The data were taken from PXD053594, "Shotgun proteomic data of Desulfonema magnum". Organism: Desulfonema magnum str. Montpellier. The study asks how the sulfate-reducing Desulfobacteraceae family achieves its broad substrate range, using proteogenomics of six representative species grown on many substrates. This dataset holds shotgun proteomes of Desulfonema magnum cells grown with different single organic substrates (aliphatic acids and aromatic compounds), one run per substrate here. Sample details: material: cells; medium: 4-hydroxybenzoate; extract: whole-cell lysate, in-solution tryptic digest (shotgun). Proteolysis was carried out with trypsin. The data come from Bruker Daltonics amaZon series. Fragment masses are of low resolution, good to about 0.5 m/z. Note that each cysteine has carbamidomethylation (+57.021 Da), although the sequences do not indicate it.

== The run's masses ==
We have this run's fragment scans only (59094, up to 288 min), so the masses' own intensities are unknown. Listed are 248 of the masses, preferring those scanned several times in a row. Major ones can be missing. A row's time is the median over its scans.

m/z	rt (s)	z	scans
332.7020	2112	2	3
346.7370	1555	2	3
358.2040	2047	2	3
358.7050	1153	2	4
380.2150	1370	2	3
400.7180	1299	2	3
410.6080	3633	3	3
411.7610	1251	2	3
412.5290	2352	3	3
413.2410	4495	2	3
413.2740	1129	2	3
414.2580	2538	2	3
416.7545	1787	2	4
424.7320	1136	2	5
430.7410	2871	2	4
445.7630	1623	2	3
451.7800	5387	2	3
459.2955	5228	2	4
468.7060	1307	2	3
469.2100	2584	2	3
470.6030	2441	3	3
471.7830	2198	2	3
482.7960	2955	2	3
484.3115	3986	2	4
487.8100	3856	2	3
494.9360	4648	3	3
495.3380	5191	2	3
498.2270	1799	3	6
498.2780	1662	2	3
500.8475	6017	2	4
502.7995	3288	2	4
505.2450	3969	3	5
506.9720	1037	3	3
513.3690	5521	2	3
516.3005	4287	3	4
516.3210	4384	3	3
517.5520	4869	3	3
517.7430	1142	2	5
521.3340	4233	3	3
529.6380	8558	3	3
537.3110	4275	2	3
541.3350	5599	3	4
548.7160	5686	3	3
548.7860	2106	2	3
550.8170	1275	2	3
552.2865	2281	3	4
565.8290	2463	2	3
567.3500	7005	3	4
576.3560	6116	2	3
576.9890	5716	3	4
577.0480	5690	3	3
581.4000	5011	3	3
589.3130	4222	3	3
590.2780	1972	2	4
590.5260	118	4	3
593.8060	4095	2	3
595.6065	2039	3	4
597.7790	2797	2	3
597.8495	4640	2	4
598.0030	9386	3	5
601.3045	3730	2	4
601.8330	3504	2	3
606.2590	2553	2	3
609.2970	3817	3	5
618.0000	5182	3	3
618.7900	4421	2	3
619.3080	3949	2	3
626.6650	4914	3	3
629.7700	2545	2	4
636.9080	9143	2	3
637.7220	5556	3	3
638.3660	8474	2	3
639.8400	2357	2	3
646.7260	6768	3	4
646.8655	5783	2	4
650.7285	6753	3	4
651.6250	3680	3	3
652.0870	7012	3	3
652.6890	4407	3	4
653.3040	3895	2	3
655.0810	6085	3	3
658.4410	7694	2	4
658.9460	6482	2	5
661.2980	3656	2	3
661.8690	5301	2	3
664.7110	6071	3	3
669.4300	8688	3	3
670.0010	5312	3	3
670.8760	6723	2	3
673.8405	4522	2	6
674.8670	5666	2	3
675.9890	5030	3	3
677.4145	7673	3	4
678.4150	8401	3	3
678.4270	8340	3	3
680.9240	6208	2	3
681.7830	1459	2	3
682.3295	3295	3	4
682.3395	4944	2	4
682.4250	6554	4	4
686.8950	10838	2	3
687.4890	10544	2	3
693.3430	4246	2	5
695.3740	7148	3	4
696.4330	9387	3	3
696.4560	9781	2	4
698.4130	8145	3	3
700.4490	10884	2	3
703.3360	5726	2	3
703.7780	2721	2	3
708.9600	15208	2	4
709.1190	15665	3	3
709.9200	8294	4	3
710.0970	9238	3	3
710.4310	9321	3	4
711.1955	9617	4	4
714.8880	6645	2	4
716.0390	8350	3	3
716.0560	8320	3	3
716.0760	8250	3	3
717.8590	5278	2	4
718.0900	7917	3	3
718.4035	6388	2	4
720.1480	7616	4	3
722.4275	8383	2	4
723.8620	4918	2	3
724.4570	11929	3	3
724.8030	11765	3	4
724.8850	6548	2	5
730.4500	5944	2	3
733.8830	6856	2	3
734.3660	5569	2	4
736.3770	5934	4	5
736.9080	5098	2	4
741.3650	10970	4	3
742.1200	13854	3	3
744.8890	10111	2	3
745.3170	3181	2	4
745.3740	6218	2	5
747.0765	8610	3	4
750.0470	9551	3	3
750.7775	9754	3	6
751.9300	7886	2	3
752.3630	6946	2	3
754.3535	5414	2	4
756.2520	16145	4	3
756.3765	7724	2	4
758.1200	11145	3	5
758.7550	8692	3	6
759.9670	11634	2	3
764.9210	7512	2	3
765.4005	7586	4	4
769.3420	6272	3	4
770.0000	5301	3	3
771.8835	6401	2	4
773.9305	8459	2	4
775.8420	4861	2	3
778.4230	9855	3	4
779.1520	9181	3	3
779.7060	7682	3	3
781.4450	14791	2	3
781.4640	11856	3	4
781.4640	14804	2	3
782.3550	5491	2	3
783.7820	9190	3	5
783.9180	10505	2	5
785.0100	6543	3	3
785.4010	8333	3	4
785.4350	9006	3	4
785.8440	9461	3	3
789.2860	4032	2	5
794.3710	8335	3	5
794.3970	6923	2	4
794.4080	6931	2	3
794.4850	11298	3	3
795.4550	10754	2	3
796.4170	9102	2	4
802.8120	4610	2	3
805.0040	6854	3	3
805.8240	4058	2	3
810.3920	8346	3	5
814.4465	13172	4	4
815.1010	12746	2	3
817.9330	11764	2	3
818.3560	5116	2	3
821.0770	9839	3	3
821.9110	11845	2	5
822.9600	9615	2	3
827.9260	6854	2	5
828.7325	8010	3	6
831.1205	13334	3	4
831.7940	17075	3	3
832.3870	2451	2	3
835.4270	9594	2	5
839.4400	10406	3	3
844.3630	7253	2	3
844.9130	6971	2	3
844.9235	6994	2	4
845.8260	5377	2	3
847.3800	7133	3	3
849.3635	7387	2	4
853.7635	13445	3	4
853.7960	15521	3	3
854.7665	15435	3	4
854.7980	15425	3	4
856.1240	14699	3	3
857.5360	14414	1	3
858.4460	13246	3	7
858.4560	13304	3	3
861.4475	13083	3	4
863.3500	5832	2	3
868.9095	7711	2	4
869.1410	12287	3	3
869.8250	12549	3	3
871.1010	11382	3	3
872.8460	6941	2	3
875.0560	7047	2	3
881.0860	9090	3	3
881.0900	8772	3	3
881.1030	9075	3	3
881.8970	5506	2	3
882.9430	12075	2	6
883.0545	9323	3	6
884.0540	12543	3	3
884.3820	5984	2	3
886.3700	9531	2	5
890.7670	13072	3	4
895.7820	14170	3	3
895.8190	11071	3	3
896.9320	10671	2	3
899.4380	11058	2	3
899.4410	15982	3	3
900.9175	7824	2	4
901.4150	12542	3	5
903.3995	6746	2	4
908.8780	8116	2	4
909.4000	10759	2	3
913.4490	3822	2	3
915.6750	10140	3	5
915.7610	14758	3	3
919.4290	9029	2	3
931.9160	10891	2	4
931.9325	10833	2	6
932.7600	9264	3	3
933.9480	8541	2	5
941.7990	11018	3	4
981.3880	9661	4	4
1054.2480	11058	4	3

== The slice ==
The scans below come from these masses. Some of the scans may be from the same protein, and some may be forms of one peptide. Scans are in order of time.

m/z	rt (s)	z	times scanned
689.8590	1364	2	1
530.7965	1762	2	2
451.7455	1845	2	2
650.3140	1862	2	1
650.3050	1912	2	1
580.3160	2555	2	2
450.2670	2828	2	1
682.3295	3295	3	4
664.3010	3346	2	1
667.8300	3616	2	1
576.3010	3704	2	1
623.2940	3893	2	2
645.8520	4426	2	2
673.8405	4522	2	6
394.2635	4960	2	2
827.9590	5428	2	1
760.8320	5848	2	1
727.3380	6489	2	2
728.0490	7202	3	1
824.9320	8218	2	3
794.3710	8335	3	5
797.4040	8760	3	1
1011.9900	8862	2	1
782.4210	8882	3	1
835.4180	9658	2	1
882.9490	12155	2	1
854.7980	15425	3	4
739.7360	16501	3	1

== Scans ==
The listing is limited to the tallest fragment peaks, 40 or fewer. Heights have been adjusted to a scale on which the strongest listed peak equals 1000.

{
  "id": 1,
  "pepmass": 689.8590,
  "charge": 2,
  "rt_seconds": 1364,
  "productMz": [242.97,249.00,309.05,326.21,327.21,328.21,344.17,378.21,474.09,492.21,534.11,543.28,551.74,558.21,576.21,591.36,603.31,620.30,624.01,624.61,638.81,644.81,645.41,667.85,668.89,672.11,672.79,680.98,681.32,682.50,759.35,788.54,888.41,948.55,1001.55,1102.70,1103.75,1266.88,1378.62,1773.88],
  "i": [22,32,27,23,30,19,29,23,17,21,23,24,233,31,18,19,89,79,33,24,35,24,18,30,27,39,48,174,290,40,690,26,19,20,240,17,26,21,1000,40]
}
Proposed peptide: IYTNKPACGAQR (0.99)
Peak annotations:
m/z 249.00: a2
m/z 378.21: b3
m/z 492.21: b4
m/z 551.74: y10^2+
m/z 591.36: y5
m/z 603.31: b5-17
m/z 620.30: b5
m/z 680.98: prec-18^2+
m/z 759.35: y7
m/z 788.54: b7
m/z 948.55: b8
m/z 1001.55: y9

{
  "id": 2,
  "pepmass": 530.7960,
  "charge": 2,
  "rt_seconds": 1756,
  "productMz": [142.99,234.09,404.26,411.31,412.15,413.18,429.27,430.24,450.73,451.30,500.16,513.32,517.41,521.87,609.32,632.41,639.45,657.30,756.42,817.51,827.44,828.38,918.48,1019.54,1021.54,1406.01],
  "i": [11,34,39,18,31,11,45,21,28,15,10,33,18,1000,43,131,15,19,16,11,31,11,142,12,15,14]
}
Proposed peptide: AATNAVEVASK (0.99)
Peak annotations:
m/z 234.09: y2
m/z 404.26: y4
m/z 412.15: b5-17
m/z 413.18: b5-17 isotope
m/z 429.27: b5
m/z 450.73: y9-18^2+
m/z 521.87: prec-18^2+
m/z 632.41: y6
m/z 657.30: b7
m/z 756.42: b8
m/z 827.44: b9
m/z 828.38: b9 isotope
m/z 918.48: y9

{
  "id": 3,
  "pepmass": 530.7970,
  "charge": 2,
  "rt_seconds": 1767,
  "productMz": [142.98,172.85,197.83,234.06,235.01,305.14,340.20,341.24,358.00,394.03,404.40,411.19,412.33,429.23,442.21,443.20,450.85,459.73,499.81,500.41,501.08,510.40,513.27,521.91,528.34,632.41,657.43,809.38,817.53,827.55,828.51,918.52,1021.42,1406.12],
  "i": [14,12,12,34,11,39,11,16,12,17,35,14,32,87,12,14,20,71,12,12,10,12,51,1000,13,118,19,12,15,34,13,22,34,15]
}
The same precursor as scan 2 and at about the same time. The peaks in common include scan 2's b5, b9, y2, y4, y6 and y9.
Proposed peptide: AATNAVEVASK (0.99)
Peak annotations:
m/z 234.06: y2
m/z 305.14: y3
m/z 404.40: y4
m/z 412.33: b5-17
m/z 429.23: b5
m/z 459.73: y9^2+
m/z 521.91: prec-18^2+
m/z 528.34: b6
m/z 632.41: y6
m/z 827.55: b9
m/z 828.51: b9 isotope
m/z 918.52: y9

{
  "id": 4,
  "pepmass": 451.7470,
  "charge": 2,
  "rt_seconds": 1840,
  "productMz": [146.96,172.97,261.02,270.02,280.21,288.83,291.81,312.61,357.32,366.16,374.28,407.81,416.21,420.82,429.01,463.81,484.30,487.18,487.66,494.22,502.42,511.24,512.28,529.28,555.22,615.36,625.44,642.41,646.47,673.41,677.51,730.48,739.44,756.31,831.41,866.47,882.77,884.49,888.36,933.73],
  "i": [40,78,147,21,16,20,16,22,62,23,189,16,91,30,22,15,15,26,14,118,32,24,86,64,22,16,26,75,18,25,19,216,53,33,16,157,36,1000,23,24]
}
Proposed peptide: ATDQILNK (0.99)
Peak annotations:
m/z 146.96: y1
m/z 172.97: b2
m/z 261.02: y2
m/z 270.02: b3-18
m/z 374.28: y3
m/z 416.21: b4
m/z 487.18: y4
m/z 511.24: b5-18
m/z 512.28: b5-17
m/z 529.28: b5
m/z 625.44: b6-17
m/z 642.41: b6
m/z 730.48: y6
m/z 739.44: b7-17
m/z 756.31: b7

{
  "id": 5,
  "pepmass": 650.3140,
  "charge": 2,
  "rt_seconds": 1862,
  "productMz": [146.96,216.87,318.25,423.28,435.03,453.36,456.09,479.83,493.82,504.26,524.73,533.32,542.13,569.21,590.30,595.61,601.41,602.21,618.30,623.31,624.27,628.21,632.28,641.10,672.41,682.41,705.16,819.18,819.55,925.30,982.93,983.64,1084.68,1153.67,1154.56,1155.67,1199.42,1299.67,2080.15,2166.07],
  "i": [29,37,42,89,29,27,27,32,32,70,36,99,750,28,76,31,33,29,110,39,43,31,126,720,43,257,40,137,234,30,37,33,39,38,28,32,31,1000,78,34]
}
Proposed peptide: SETYHSTAYIK (0.99)
Peak annotations:
m/z 146.96: y1
m/z 216.87: b2
m/z 318.25: b3
m/z 423.28: y3
m/z 453.36: a4
m/z 533.32: y9-18^2+
m/z 542.13: y9^2+
m/z 590.30: a5
m/z 595.61: y5
m/z 618.30: b5
m/z 641.10: prec-18^2+
m/z 682.41: y6
m/z 705.16: b6
m/z 819.55: y7
m/z 1153.67: b10
m/z 1154.56: b10 isotope

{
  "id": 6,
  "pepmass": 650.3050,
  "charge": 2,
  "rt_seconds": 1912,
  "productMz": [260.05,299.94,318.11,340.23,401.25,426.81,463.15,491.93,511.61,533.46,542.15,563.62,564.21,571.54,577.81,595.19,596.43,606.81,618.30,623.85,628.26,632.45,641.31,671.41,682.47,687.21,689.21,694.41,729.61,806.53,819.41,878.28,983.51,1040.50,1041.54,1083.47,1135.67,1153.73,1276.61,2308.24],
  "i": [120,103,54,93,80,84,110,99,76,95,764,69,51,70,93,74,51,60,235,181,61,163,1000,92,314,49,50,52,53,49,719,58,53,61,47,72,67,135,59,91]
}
Same precursor as scan 5. The peaks in common include scan 5's b3, b5, b10, y5, y6, y7 and y9^2+.
Proposed peptide: SETYHSTAYIK (0.99)
Peak annotations:
m/z 260.05: y2
m/z 299.94: b3-18
m/z 318.11: b3
m/z 401.25: y7-18^2+
m/z 463.15: b4-18
m/z 491.93: y8^2+
m/z 533.46: y9-18^2+
m/z 542.15: y9^2+
m/z 595.19: y5
m/z 606.81: y10^2+
m/z 618.30: b5
m/z 641.31: prec-18^2+
m/z 682.47: y6
m/z 687.21: b6-18
m/z 806.53: b7
m/z 819.41: y7
m/z 1040.50: b9
m/z 1041.54: b9 isotope
m/z 1083.47: y9
m/z 1135.67: b10-18
m/z 1153.73: b10

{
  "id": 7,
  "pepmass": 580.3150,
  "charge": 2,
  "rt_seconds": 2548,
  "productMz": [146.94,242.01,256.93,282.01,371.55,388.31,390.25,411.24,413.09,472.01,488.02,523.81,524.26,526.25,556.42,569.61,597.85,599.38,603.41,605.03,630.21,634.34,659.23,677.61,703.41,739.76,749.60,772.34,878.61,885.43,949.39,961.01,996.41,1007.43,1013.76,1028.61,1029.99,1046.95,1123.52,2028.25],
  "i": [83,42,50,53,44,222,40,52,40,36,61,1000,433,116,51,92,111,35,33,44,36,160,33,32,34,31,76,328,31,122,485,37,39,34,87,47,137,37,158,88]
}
Proposed peptide: IPAEDMDIKK (0.99)
Peak annotations:
m/z 146.94: y1
m/z 388.31: y3
m/z 411.24: b4
m/z 523.81: y9^2+
m/z 526.25: b5
m/z 634.34: y5
m/z 772.34: b7
m/z 878.61: y7
m/z 885.43: b8
m/z 949.39: y8
m/z 996.41: b9-17
m/z 1028.61: y9-18

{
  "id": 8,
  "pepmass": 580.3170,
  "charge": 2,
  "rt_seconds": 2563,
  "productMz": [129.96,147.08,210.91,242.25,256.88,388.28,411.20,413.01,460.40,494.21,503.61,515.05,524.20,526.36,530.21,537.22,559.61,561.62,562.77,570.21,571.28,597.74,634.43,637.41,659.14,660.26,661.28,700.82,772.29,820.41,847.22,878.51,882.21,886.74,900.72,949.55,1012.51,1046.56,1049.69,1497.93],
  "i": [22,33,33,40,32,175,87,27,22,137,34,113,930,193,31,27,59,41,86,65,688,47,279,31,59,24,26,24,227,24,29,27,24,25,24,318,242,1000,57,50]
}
Same precursor as scan 7 and at about the same time. The peaks in common include that scan's b5, b7, y1, y3, y5, y7, y8 and y9^2+.
Proposed peptide: IPAEDMDIKK (0.99)
Peak annotations:
m/z 129.96: y1-17
m/z 147.08: y1
m/z 210.91: b2
m/z 388.28: y3
m/z 411.20: b4
m/z 515.05: y9-18^2+
m/z 524.20: y9^2+
m/z 526.36: b5
m/z 571.28: prec-18^2+
m/z 634.43: y5
m/z 772.29: b7
m/z 878.51: y7
m/z 949.55: y8
m/z 1046.56: y9

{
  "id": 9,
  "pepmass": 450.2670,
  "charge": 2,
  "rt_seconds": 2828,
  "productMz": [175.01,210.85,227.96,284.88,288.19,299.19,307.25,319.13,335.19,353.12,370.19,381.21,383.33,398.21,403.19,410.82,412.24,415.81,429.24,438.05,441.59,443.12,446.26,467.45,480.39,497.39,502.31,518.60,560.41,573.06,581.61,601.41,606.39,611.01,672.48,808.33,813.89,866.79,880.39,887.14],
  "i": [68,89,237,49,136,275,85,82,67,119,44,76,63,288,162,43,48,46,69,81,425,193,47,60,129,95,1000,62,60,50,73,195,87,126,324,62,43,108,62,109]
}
Proposed peptide: INAVVVER (0.90)
Peak annotations:
m/z 175.01: y1
m/z 299.19: b3
m/z 370.19: a4
m/z 381.21: b4-17
m/z 398.21: b4
m/z 403.19: y3
m/z 441.59: prec-18^2+
m/z 480.39: b5-17
m/z 497.39: b5
m/z 502.31: y4
m/z 601.41: y5
m/z 672.48: y6

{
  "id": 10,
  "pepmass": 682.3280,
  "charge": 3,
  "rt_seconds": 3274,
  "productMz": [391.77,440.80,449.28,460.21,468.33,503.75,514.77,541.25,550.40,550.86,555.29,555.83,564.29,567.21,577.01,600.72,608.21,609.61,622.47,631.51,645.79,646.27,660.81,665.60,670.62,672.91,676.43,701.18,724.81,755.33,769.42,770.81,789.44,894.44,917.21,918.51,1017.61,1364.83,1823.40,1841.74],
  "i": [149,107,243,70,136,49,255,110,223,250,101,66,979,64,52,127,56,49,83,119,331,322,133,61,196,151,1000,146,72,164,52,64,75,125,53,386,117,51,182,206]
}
Proposed peptide: GTVHLHHDMVYASETYGK (0.99)
Peak annotations:
m/z 391.77: b7^2+
m/z 449.28: b8^2+
m/z 460.21: y8^2+
m/z 468.33: y4
m/z 514.77: b9^2+
m/z 555.29: b10-18^2+
m/z 564.29: b10^2+
m/z 645.79: b11^2+
m/z 676.43: prec-18^3+
m/z 701.18: y12^2+
m/z 724.81: b13^2+
m/z 755.33: y7
m/z 769.42: y13^2+
m/z 789.44: b14^2+
m/z 894.44: y15^2+
m/z 918.51: y8
m/z 1017.61: y9
m/z 1841.74: b16

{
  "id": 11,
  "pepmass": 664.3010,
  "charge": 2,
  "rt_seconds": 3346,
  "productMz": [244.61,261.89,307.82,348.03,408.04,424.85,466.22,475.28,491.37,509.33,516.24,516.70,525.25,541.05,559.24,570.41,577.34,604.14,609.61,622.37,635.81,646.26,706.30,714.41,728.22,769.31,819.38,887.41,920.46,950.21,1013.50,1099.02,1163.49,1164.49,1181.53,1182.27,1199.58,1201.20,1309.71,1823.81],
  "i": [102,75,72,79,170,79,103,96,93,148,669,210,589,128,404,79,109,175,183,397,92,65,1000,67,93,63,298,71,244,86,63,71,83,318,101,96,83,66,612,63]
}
Proposed peptide: YDETIFCHDK (0.99)
Peak annotations:
m/z 408.04: b3
m/z 509.33: b4
m/z 516.24: y8-18^2+
m/z 525.25: y8^2+
m/z 559.24: y4
m/z 604.14: b5-18
m/z 622.37: b5
m/z 706.30: y5
m/z 769.31: b6
m/z 819.38: y6
m/z 920.46: y7
m/z 1163.49: b9-18
m/z 1164.49: y9
m/z 1181.53: b9

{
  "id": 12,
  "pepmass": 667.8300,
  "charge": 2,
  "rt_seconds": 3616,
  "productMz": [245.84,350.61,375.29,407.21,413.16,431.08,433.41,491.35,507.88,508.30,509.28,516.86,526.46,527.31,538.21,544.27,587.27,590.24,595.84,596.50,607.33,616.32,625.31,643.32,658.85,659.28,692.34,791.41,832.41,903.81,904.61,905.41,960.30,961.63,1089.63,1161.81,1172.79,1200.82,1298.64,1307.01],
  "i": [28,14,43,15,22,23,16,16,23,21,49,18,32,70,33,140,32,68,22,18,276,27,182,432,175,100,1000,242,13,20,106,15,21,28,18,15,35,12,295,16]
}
Proposed peptide: GSTGQIVPGYEAR (0.99)
Peak annotations:
m/z 375.29: y3
m/z 413.16: b5-18
m/z 431.08: b5
m/z 507.88: y9-18^2+
m/z 527.31: b6-17
m/z 538.21: y4
m/z 544.27: b6
m/z 595.84: y11^2+
m/z 625.31: b7-18
m/z 643.32: b7
m/z 658.85: prec-18^2+
m/z 692.34: y6
m/z 791.41: y7
m/z 904.61: y8
m/z 960.30: b10
m/z 1172.79: y11-18

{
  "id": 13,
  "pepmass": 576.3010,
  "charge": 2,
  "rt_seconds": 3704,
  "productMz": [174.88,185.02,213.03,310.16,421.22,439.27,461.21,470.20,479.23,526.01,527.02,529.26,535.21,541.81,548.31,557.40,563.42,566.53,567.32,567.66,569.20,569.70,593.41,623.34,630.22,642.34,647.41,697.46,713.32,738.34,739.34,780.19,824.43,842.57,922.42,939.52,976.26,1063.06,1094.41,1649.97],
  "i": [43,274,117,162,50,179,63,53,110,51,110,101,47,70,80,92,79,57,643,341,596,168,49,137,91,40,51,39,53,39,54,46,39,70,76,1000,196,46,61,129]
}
Proposed peptide: VINSDLAEYK (0.99)
Peak annotations:
m/z 185.02: a2
m/z 213.03: b2
m/z 310.16: y2 or b3-17
m/z 421.22: y3-18
m/z 439.27: y3
m/z 461.21: y8-18^2+
m/z 470.20: y8^2+
m/z 527.02: y9^2+
m/z 529.26: b5
m/z 567.32: prec-18^2+
m/z 623.34: y5
m/z 642.34: b6
m/z 713.32: b7
m/z 738.34: y6
m/z 824.43: b8-18
m/z 842.57: b8
m/z 922.42: y8-17
m/z 939.52: y8

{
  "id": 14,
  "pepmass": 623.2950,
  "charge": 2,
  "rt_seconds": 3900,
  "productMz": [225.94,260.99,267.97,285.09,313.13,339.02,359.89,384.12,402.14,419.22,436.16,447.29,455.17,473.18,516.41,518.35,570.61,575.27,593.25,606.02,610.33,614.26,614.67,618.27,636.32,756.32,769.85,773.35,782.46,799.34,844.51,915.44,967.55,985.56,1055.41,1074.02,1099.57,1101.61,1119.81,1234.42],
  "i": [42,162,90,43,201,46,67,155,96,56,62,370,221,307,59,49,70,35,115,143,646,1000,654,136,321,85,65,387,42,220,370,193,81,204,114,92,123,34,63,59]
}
Proposed peptide: GDSAAAYYWNK (0.99)
Peak annotations:
m/z 260.99: y2
m/z 313.13: b4-18
m/z 384.12: b5-18
m/z 402.14: b5
m/z 447.29: y3
m/z 455.17: b6-18
m/z 473.18: b6
m/z 593.25: y4-17
m/z 610.33: y4
m/z 614.26: prec-18^2+
m/z 618.27: b7-18
m/z 636.32: b7
m/z 756.32: y5-17
m/z 773.35: y5
m/z 799.34: b8
m/z 844.51: y6
m/z 915.44: y7
m/z 967.55: b9-18
m/z 985.56: b9
m/z 1099.57: b10

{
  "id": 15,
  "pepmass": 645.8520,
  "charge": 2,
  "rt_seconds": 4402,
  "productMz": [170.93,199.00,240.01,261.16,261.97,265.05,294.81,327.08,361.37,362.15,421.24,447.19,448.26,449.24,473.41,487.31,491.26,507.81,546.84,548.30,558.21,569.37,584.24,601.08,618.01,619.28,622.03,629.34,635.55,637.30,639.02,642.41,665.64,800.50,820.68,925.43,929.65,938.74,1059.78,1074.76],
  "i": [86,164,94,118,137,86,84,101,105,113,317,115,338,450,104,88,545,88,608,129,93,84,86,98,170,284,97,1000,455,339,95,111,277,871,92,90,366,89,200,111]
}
Proposed peptide: TPYEGVPVSVSR (0.99)
Peak annotations:
m/z 199.00: b2
m/z 261.97: y2
m/z 361.37: y3
m/z 362.15: b3
m/z 448.26: y4
m/z 473.41: b4-18
m/z 491.26: b4
m/z 546.84: y10^2+
m/z 548.30: b5
m/z 629.34: b6-18
m/z 637.30: prec-18^2+
m/z 800.50: y8
m/z 929.65: y9

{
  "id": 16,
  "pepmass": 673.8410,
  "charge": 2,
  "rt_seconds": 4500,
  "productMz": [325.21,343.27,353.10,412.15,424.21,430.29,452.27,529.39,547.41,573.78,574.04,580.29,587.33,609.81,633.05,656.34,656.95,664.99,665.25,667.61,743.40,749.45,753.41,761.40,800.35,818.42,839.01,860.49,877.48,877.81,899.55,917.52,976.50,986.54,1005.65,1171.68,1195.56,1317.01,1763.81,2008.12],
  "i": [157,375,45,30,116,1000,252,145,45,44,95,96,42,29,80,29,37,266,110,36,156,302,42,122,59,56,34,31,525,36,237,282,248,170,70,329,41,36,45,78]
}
Proposed peptide: EAGLVQYGVSPAR (0.99)
Peak annotations:
m/z 325.21: y3-18
m/z 343.27: y3
m/z 353.10: b4-18
m/z 412.15: y4-18
m/z 430.29: y4
m/z 452.27: b5-18
m/z 529.39: y5
m/z 574.04: y11^2+
m/z 580.29: b6-18
m/z 664.99: prec-18^2+
m/z 743.40: b7-18
m/z 749.45: y7
m/z 761.40: b7
m/z 800.35: b8-18
m/z 818.42: b8
m/z 860.49: y8-17
m/z 877.48: y8
m/z 899.55: b9-18
m/z 917.52: b9
m/z 976.50: y9
m/z 986.54: b10-18

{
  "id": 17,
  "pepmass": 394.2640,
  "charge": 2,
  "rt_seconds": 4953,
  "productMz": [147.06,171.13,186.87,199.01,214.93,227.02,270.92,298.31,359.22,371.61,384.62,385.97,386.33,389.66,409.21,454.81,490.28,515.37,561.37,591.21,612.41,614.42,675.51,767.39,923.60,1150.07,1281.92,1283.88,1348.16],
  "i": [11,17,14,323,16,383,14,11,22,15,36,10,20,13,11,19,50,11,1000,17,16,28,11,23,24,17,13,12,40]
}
Proposed peptide: ILAMVLK (0.70) / something else (0.30)
Peak annotations:
m/z 147.06: y1
m/z 199.01: a2
m/z 227.02: b2
m/z 359.22: y3
m/z 490.28: y4
m/z 561.37: y5

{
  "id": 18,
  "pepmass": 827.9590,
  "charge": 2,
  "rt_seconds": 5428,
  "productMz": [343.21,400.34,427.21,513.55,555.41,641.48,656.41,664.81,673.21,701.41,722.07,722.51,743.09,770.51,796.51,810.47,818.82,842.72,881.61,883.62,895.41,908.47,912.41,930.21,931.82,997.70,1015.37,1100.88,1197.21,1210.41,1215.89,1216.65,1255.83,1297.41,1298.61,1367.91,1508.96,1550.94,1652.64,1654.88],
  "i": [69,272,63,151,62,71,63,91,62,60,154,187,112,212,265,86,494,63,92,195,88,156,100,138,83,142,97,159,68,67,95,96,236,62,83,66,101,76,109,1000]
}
Proposed peptide: IVNIDTSAAEKLPGVK (0.99)
Peak annotations:
m/z 400.34: y4
m/z 513.55: y5
m/z 555.41: b5
m/z 641.48: y6
m/z 656.41: b6
m/z 722.07: y14^2+
m/z 770.51: y7
m/z 796.51: b8-18
m/z 818.82: prec-18^2+
m/z 912.41: y9
m/z 997.70: b10-17
m/z 1100.88: y11
m/z 1215.89: y12
m/z 1255.83: b12
m/z 1508.96: b15

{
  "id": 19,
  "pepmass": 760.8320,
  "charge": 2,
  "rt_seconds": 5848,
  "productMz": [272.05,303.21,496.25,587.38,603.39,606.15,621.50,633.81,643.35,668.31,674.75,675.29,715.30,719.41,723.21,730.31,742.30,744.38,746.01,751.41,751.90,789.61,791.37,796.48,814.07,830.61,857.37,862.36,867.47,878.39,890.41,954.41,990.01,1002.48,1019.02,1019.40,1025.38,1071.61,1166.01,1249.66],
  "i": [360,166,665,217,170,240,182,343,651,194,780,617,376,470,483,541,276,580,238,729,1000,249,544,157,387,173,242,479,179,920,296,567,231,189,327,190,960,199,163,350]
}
Proposed peptide: GDPLLFSDDECPR (0.90)
Peak annotations:
m/z 272.05: y2
m/z 496.25: b5
m/z 643.35: b6
m/z 674.75: y11^2+
m/z 730.31: b7
m/z 751.90: prec-18^2+
m/z 791.37: y6
m/z 878.39: y7
m/z 1025.38: y8
m/z 1071.61: b10-18
m/z 1249.66: b11

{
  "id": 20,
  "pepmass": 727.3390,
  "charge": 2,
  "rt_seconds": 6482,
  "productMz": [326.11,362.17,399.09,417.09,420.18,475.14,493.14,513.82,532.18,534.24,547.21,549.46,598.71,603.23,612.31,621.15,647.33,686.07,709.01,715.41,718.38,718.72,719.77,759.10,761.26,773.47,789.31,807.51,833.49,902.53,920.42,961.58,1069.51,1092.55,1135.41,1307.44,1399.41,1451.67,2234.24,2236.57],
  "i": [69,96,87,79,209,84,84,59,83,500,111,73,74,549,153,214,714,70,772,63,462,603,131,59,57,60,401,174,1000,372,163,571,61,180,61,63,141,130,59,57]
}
Proposed peptide: ETMMGAWLNTGDK (0.99)
Peak annotations:
m/z 362.17: b3
m/z 417.09: y7^2+
m/z 420.18: y4
m/z 475.14: b4-18
m/z 493.14: b4
m/z 532.18: b5-18
m/z 534.24: y5
m/z 547.21: y10^2+
m/z 603.23: b6-18
m/z 612.31: y11^2+
m/z 621.15: b6
m/z 647.33: y6
m/z 718.72: prec-18^2+
m/z 789.31: b7-18
m/z 807.51: b7
m/z 833.49: y7
m/z 920.42: b8
m/z 961.58: y9
m/z 1092.55: y10
m/z 1135.41: b10

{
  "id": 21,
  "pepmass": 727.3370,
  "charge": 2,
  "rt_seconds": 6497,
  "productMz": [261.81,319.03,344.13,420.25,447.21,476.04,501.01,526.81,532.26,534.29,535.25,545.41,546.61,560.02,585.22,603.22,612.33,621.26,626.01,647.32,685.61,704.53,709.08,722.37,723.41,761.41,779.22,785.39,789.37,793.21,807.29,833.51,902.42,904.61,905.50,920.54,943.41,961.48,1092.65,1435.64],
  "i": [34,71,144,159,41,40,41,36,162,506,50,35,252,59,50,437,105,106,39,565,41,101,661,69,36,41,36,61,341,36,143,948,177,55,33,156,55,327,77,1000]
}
Same precursor as scan 20 and at about the same time. The peaks in common include scan 20's b8, y4, y5, y6, y7, y9, y10 and y11^2+.
Proposed peptide: ETMMGAWLNTGDK (0.99)
Peak annotations:
m/z 319.03: y3
m/z 344.13: b3-18
m/z 420.25: y4
m/z 532.26: b5-18
m/z 534.29: y5
m/z 535.25: y5 isotope
m/z 546.61: y10^2+
m/z 603.22: b6-18
m/z 612.33: y11^2+
m/z 621.26: b6
m/z 647.32: y6
m/z 779.22: a7
m/z 789.37: b7-18
m/z 807.29: b7
m/z 833.51: y7
m/z 902.42: b8-18
m/z 904.61: y8
m/z 905.50: y8 isotope
m/z 920.54: b8
m/z 943.41: y9-18
m/z 961.48: y9
m/z 1092.65: y10

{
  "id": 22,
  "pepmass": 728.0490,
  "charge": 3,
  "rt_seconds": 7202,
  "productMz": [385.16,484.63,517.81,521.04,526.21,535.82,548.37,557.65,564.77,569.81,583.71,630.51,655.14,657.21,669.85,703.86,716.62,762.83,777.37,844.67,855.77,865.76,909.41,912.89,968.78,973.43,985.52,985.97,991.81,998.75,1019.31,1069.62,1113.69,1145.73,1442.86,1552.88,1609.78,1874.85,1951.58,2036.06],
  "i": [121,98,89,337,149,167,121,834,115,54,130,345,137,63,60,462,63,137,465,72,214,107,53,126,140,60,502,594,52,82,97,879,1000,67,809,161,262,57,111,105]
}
Proposed peptide: IVDENFHDVPDGDVGTLLVK (0.99)
Peak annotations:
m/z 548.37: y11-18^2+
m/z 557.65: y11^2+
m/z 583.71: b10^2+
m/z 630.51: y6
m/z 669.85: b12^2+
m/z 844.67: y8
m/z 855.77: b16^2+
m/z 912.89: b17^2+
m/z 968.78: b18^2+
m/z 985.97: y18^2+
m/z 1069.62: b9
m/z 1113.69: y11
m/z 1552.88: b14
m/z 1609.78: b15
m/z 2036.06: b19

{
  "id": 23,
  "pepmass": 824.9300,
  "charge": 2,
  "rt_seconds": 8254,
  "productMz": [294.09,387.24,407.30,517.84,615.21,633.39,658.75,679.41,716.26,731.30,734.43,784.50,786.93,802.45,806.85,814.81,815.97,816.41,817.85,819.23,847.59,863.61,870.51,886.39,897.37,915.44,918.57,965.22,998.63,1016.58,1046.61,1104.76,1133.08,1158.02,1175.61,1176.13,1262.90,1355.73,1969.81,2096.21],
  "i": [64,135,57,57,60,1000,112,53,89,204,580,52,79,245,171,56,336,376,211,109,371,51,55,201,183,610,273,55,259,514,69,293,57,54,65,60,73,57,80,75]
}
Proposed peptide: LCISAGEALTPEIFK (0.99)
Peak annotations:
m/z 294.09: y2
m/z 387.24: b3
m/z 407.30: y3
m/z 633.39: y5
m/z 679.41: y13-18^2+
m/z 731.30: b7
m/z 734.43: y6
m/z 784.50: b8-18
m/z 802.45: b8
m/z 815.97: prec-18^2+
m/z 847.59: y7
m/z 897.37: b9-18
m/z 915.44: b9
m/z 918.57: y8
m/z 998.63: b10-18
m/z 1016.58: b10
m/z 1104.76: y10
m/z 1175.61: y11
m/z 1355.73: b13

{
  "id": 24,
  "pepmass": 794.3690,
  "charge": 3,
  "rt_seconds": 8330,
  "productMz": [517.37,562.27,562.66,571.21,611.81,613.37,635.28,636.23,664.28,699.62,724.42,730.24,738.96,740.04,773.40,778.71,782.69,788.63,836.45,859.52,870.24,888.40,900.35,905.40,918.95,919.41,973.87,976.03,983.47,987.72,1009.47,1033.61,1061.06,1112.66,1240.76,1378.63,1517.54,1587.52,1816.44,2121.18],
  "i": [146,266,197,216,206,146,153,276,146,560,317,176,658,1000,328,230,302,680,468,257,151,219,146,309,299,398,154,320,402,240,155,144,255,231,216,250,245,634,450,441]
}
Proposed peptide: YPGNLCAEVHQEFGDVEAAFK (0.99)
Peak annotations:
m/z 517.37: a5
m/z 562.27: b10-18^2+
m/z 571.21: b10^2+
m/z 611.81: y11-18^2+
m/z 613.37: y16^3+
m/z 635.28: b11^2+
m/z 664.28: y6
m/z 699.62: b12^2+
m/z 730.24: y13-18^2+ or y13-17^2+
m/z 738.96: y13^2+
m/z 740.04: y20^3+
m/z 773.40: b13^2+
m/z 788.63: prec-18^3+
m/z 836.45: y8
m/z 859.52: b15^2+
m/z 888.40: b8-17
m/z 900.35: b16-18^2+ or b16-17^2+
m/z 905.40: b8
m/z 919.41: y16^2+
m/z 973.87: b17^2+
m/z 983.47: y9
m/z 1061.06: y19^2+
m/z 1112.66: y10
m/z 1240.76: y11
m/z 2121.18: y19

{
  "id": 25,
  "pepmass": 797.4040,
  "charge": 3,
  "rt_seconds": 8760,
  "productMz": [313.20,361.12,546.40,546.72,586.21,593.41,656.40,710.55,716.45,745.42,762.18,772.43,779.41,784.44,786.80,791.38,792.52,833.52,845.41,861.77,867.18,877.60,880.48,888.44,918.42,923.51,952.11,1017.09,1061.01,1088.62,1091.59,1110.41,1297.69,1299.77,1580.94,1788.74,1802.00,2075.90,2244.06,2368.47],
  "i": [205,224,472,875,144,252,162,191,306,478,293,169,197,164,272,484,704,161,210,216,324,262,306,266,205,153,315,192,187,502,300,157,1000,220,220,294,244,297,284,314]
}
Proposed peptide: NVVDEVIMGQ[Deamidated]VLPCGYGQNPAK isolated at M+1 (0.20) / NVVDEVIMGQVLPCGYGQNPAK isolated at M+2 (0.10) / NVVDEVIMGQVLPCGYGQN[Deamidated]PAK isolated at M+1 (0.05) / something else (0.65)
Peak annotations (top candidate):
m/z 313.20: b3
m/z 546.72: y10^2+
m/z 593.41: b11^2+
m/z 656.40: b6
m/z 716.45: y13^2+
m/z 745.42: y14^2+
m/z 791.38: prec-18^3+
m/z 867.18: y16^2+
m/z 888.44: b16^2+
m/z 1088.62: y20^2+
m/z 1091.59: y10

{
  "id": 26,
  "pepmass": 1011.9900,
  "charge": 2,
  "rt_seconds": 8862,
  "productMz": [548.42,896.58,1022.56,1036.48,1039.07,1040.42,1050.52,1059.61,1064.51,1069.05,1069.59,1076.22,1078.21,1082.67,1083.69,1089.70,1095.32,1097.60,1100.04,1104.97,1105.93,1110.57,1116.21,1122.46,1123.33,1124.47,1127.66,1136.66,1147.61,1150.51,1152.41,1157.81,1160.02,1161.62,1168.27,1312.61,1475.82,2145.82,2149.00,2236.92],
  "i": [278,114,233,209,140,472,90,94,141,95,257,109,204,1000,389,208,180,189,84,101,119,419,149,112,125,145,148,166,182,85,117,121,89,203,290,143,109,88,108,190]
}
Proposed peptide: GIGMACGFFVSGAGYPIYR (0.90)
Peak annotations:
m/z 548.42: y4
m/z 896.58: y8
m/z 1022.56: b10-18
m/z 1040.42: b10
m/z 1064.51: y10-18
m/z 1082.67: y10
m/z 1083.69: y10 isotope
m/z 1127.66: b11
m/z 1312.61: b14
m/z 1475.82: b15

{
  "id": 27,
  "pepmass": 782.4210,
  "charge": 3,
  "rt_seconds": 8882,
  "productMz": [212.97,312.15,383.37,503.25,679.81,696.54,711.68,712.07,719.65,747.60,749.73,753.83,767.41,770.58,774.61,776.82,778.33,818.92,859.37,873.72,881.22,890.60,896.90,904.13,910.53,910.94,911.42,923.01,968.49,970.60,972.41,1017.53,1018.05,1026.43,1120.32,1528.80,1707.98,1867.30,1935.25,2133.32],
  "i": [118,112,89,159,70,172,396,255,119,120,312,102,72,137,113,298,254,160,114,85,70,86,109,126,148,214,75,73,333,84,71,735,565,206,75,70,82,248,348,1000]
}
Proposed peptide: VLVVDNSLLNCIDPVREDFK (0.99)
Peak annotations:
m/z 212.97: b2
m/z 312.15: b3
m/z 383.37: a4
m/z 711.68: y18^3+
m/z 719.65: b13-18^2+
m/z 749.73: y19^3+
m/z 753.83: y12^2+
m/z 890.60: y7
m/z 910.94: y15^2+
m/z 1017.53: y17^2+
m/z 1026.43: b18^2+
m/z 1935.25: y16
m/z 2133.32: y18

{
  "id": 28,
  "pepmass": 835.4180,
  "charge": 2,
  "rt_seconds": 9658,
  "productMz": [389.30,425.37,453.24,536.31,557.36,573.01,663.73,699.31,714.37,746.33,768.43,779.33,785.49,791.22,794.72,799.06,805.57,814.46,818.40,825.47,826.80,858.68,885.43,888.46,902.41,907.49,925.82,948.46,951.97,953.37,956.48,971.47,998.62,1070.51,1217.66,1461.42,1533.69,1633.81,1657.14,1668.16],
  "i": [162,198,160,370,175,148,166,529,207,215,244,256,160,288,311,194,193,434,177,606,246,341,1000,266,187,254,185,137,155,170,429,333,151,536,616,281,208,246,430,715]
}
Proposed peptide: LPEIFNAADYFVDR (0.99)
Peak annotations:
m/z 389.30: y3
m/z 425.37: a4
m/z 453.24: b4
m/z 536.31: y4
m/z 699.31: y5
m/z 714.37: b6
m/z 768.43: b7-17
m/z 785.49: b7
m/z 814.46: y6
m/z 885.43: y7
m/z 956.48: y8
m/z 971.47: b9
m/z 1070.51: y9
m/z 1217.66: y10

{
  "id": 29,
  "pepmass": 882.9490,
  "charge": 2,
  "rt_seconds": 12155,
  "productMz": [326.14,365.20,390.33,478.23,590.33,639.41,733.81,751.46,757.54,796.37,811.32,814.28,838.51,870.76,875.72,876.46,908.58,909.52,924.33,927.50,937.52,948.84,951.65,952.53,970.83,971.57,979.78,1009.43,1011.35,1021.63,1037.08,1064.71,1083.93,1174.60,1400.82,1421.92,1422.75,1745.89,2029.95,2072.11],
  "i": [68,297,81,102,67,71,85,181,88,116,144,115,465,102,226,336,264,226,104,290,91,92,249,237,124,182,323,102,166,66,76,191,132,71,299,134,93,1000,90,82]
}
Proposed peptide: AGTNPMEIISCLLSMK (0.99)
Peak annotations:
m/z 326.14: b4-18
m/z 365.20: y3
m/z 478.23: y4
m/z 751.46: y6
m/z 796.37: b8-18
m/z 814.28: b8
m/z 838.51: y7
m/z 927.50: b9
m/z 951.65: y8
m/z 1064.71: y9
m/z 1174.60: b11
m/z 1400.82: b13
m/z 1421.92: y12
m/z 1422.75: y12 isotope

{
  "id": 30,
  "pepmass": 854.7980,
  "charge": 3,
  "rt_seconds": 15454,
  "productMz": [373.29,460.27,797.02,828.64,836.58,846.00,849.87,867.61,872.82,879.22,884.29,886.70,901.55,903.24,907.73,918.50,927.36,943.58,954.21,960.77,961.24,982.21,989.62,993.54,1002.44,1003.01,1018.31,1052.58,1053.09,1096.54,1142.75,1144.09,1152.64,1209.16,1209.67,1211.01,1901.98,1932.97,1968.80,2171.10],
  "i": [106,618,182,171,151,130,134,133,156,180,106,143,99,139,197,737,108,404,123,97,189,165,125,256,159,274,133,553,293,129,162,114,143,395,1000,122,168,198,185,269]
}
Proposed peptide: YVGDEIAAVAATDLETALEAVSLIK (0.90)
Peak annotations:
m/z 373.29: y3
m/z 460.27: y4
m/z 846.00: b17^2+
m/z 872.82: y17^2+
m/z 918.50: b9
m/z 943.58: y9
m/z 989.62: b10
m/z 993.54: b20-18^2+
m/z 1002.44: b20^2+
m/z 1932.97: b19

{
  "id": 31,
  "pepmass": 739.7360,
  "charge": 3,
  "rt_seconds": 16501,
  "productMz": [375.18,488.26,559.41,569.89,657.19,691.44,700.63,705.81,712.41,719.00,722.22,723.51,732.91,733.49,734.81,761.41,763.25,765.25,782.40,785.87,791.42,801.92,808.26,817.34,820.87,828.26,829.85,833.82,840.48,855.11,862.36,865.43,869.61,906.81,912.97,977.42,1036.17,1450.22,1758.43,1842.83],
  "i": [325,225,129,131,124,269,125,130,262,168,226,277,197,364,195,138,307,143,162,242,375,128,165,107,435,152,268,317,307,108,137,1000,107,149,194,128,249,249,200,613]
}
Proposed peptide: DPEEVVLMTVEAITMALEVK (0.90)
Peak annotations:
m/z 375.18: y3
m/z 488.26: y4
m/z 559.41: y5
m/z 657.19: b12^2+
m/z 733.49: prec-18^3+
m/z 782.40: b7
m/z 791.42: y7
m/z 820.87: b15-18^2+
m/z 829.85: b15^2+
m/z 865.43: b16^2+
m/z 912.97: b17-18^2+
m/z 977.42: b18-18^2+
m/z 1036.17: b19^2+
m/z 1842.83: b17

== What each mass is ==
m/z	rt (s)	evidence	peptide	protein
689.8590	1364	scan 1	IYTNKPACGAQR	hcrA
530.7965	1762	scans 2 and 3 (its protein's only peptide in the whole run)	AATNAVEVASK	Dodecin domain-containing protein (A0A975BXF4) (rests on one peptide)
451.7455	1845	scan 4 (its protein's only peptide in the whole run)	ATDQILNK	Type VI secretion protein domain-containing protein, Hcp-like (A0A975GLN1) (rests on one peptide)
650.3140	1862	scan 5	SETYHSTAYIK	hcrA
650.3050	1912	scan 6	SETYHSTAYIK	hcrA
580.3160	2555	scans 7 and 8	IPAEDMDIKK	hcrA
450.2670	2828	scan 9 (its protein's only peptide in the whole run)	INAVVVER	Cyclic nucleotide-binding domain-containing protein (A0A975GTT1) (rests on one peptide)
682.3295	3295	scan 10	GTVHLHHDMVYASETYGK	bclA
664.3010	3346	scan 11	YDETIFCHDK	hcrA
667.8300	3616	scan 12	GSTGQIVPGYEAR	bclA
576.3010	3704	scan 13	VINSDLAEYK	hcrA
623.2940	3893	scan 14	GDSAAAYYWNK	bclA
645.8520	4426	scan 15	TPYEGVPVSVSR	GAF domain-containing protein (A0A975BPD6)
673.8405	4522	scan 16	EAGLVQYGVSPAR	hcrA
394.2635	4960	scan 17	ILAMVLK (uncertain)	hcrA, if the peptide is right
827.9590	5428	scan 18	IVNIDTSAAEKLPGVK	hcrA
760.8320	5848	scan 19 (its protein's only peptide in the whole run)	GDPLLFSDDECPR	atoB (rests on one peptide)
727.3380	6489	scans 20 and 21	ETMMGAWLNTGDK	bclA
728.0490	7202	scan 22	IVDENFHDVPDGDVGTLLVK	bclA
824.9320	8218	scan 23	LCISAGEALTPEIFK	bclA
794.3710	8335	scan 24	YPGNLCAEVHQEFGDVEAAFK	hcrA
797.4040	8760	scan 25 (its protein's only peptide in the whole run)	NVVDEVIMGQ[Deamidated]VLPCGYGQNPAK isolated at M+1 (only a guess)	atoB, if the peptide is right (rests on one peptide)
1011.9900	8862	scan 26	GIGMACGFFVSGAGYPIYR	hcrA
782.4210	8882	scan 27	VLVVDNSLLNCIDPVREDFK	bclA
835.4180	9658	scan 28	LPEIFNAADYFVDR	bclA
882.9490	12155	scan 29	AGTNPMEIISCLLSMK	hcrA
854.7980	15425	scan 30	YVGDEIAAVAATDLETALEAVSLIK	hcrA
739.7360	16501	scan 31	DPEEVVLMTVEAITMALEVK	GAF domain-containing protein (A0A975BPD6)

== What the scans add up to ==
- Scans 1, 5, 6, 7, 8, 11, 13, 16, 18, 24, 26, 29 and 30: 11 peptides of 4-hydroxybenzoyl-CoA reductase, alpha subunit (hcrA, A0A975BW57). These scans cover residues 50-65, 72-94, 97-121, 148-168, 245-260, 343-354, 431-460, 549-558 and 702-711 of its 786 residues. Scan 17 may belong here too.
- Scans 10, 12, 14, 20, 21, 22, 23, 27 and 28: 8 peptides of Benzoate-CoA ligase (bclA, A0A975BKL5). These scans cover residues 7-20, 113-132, 187-204, 287-301, 335-378 and 384-396 of its 515 residues.
- Scans 15 and 31: 2 peptides of GAF domain-containing protein (dnm_049550, A0A975BPD6). These scans cover residues 23-42 and 190-201 of its 208 residues.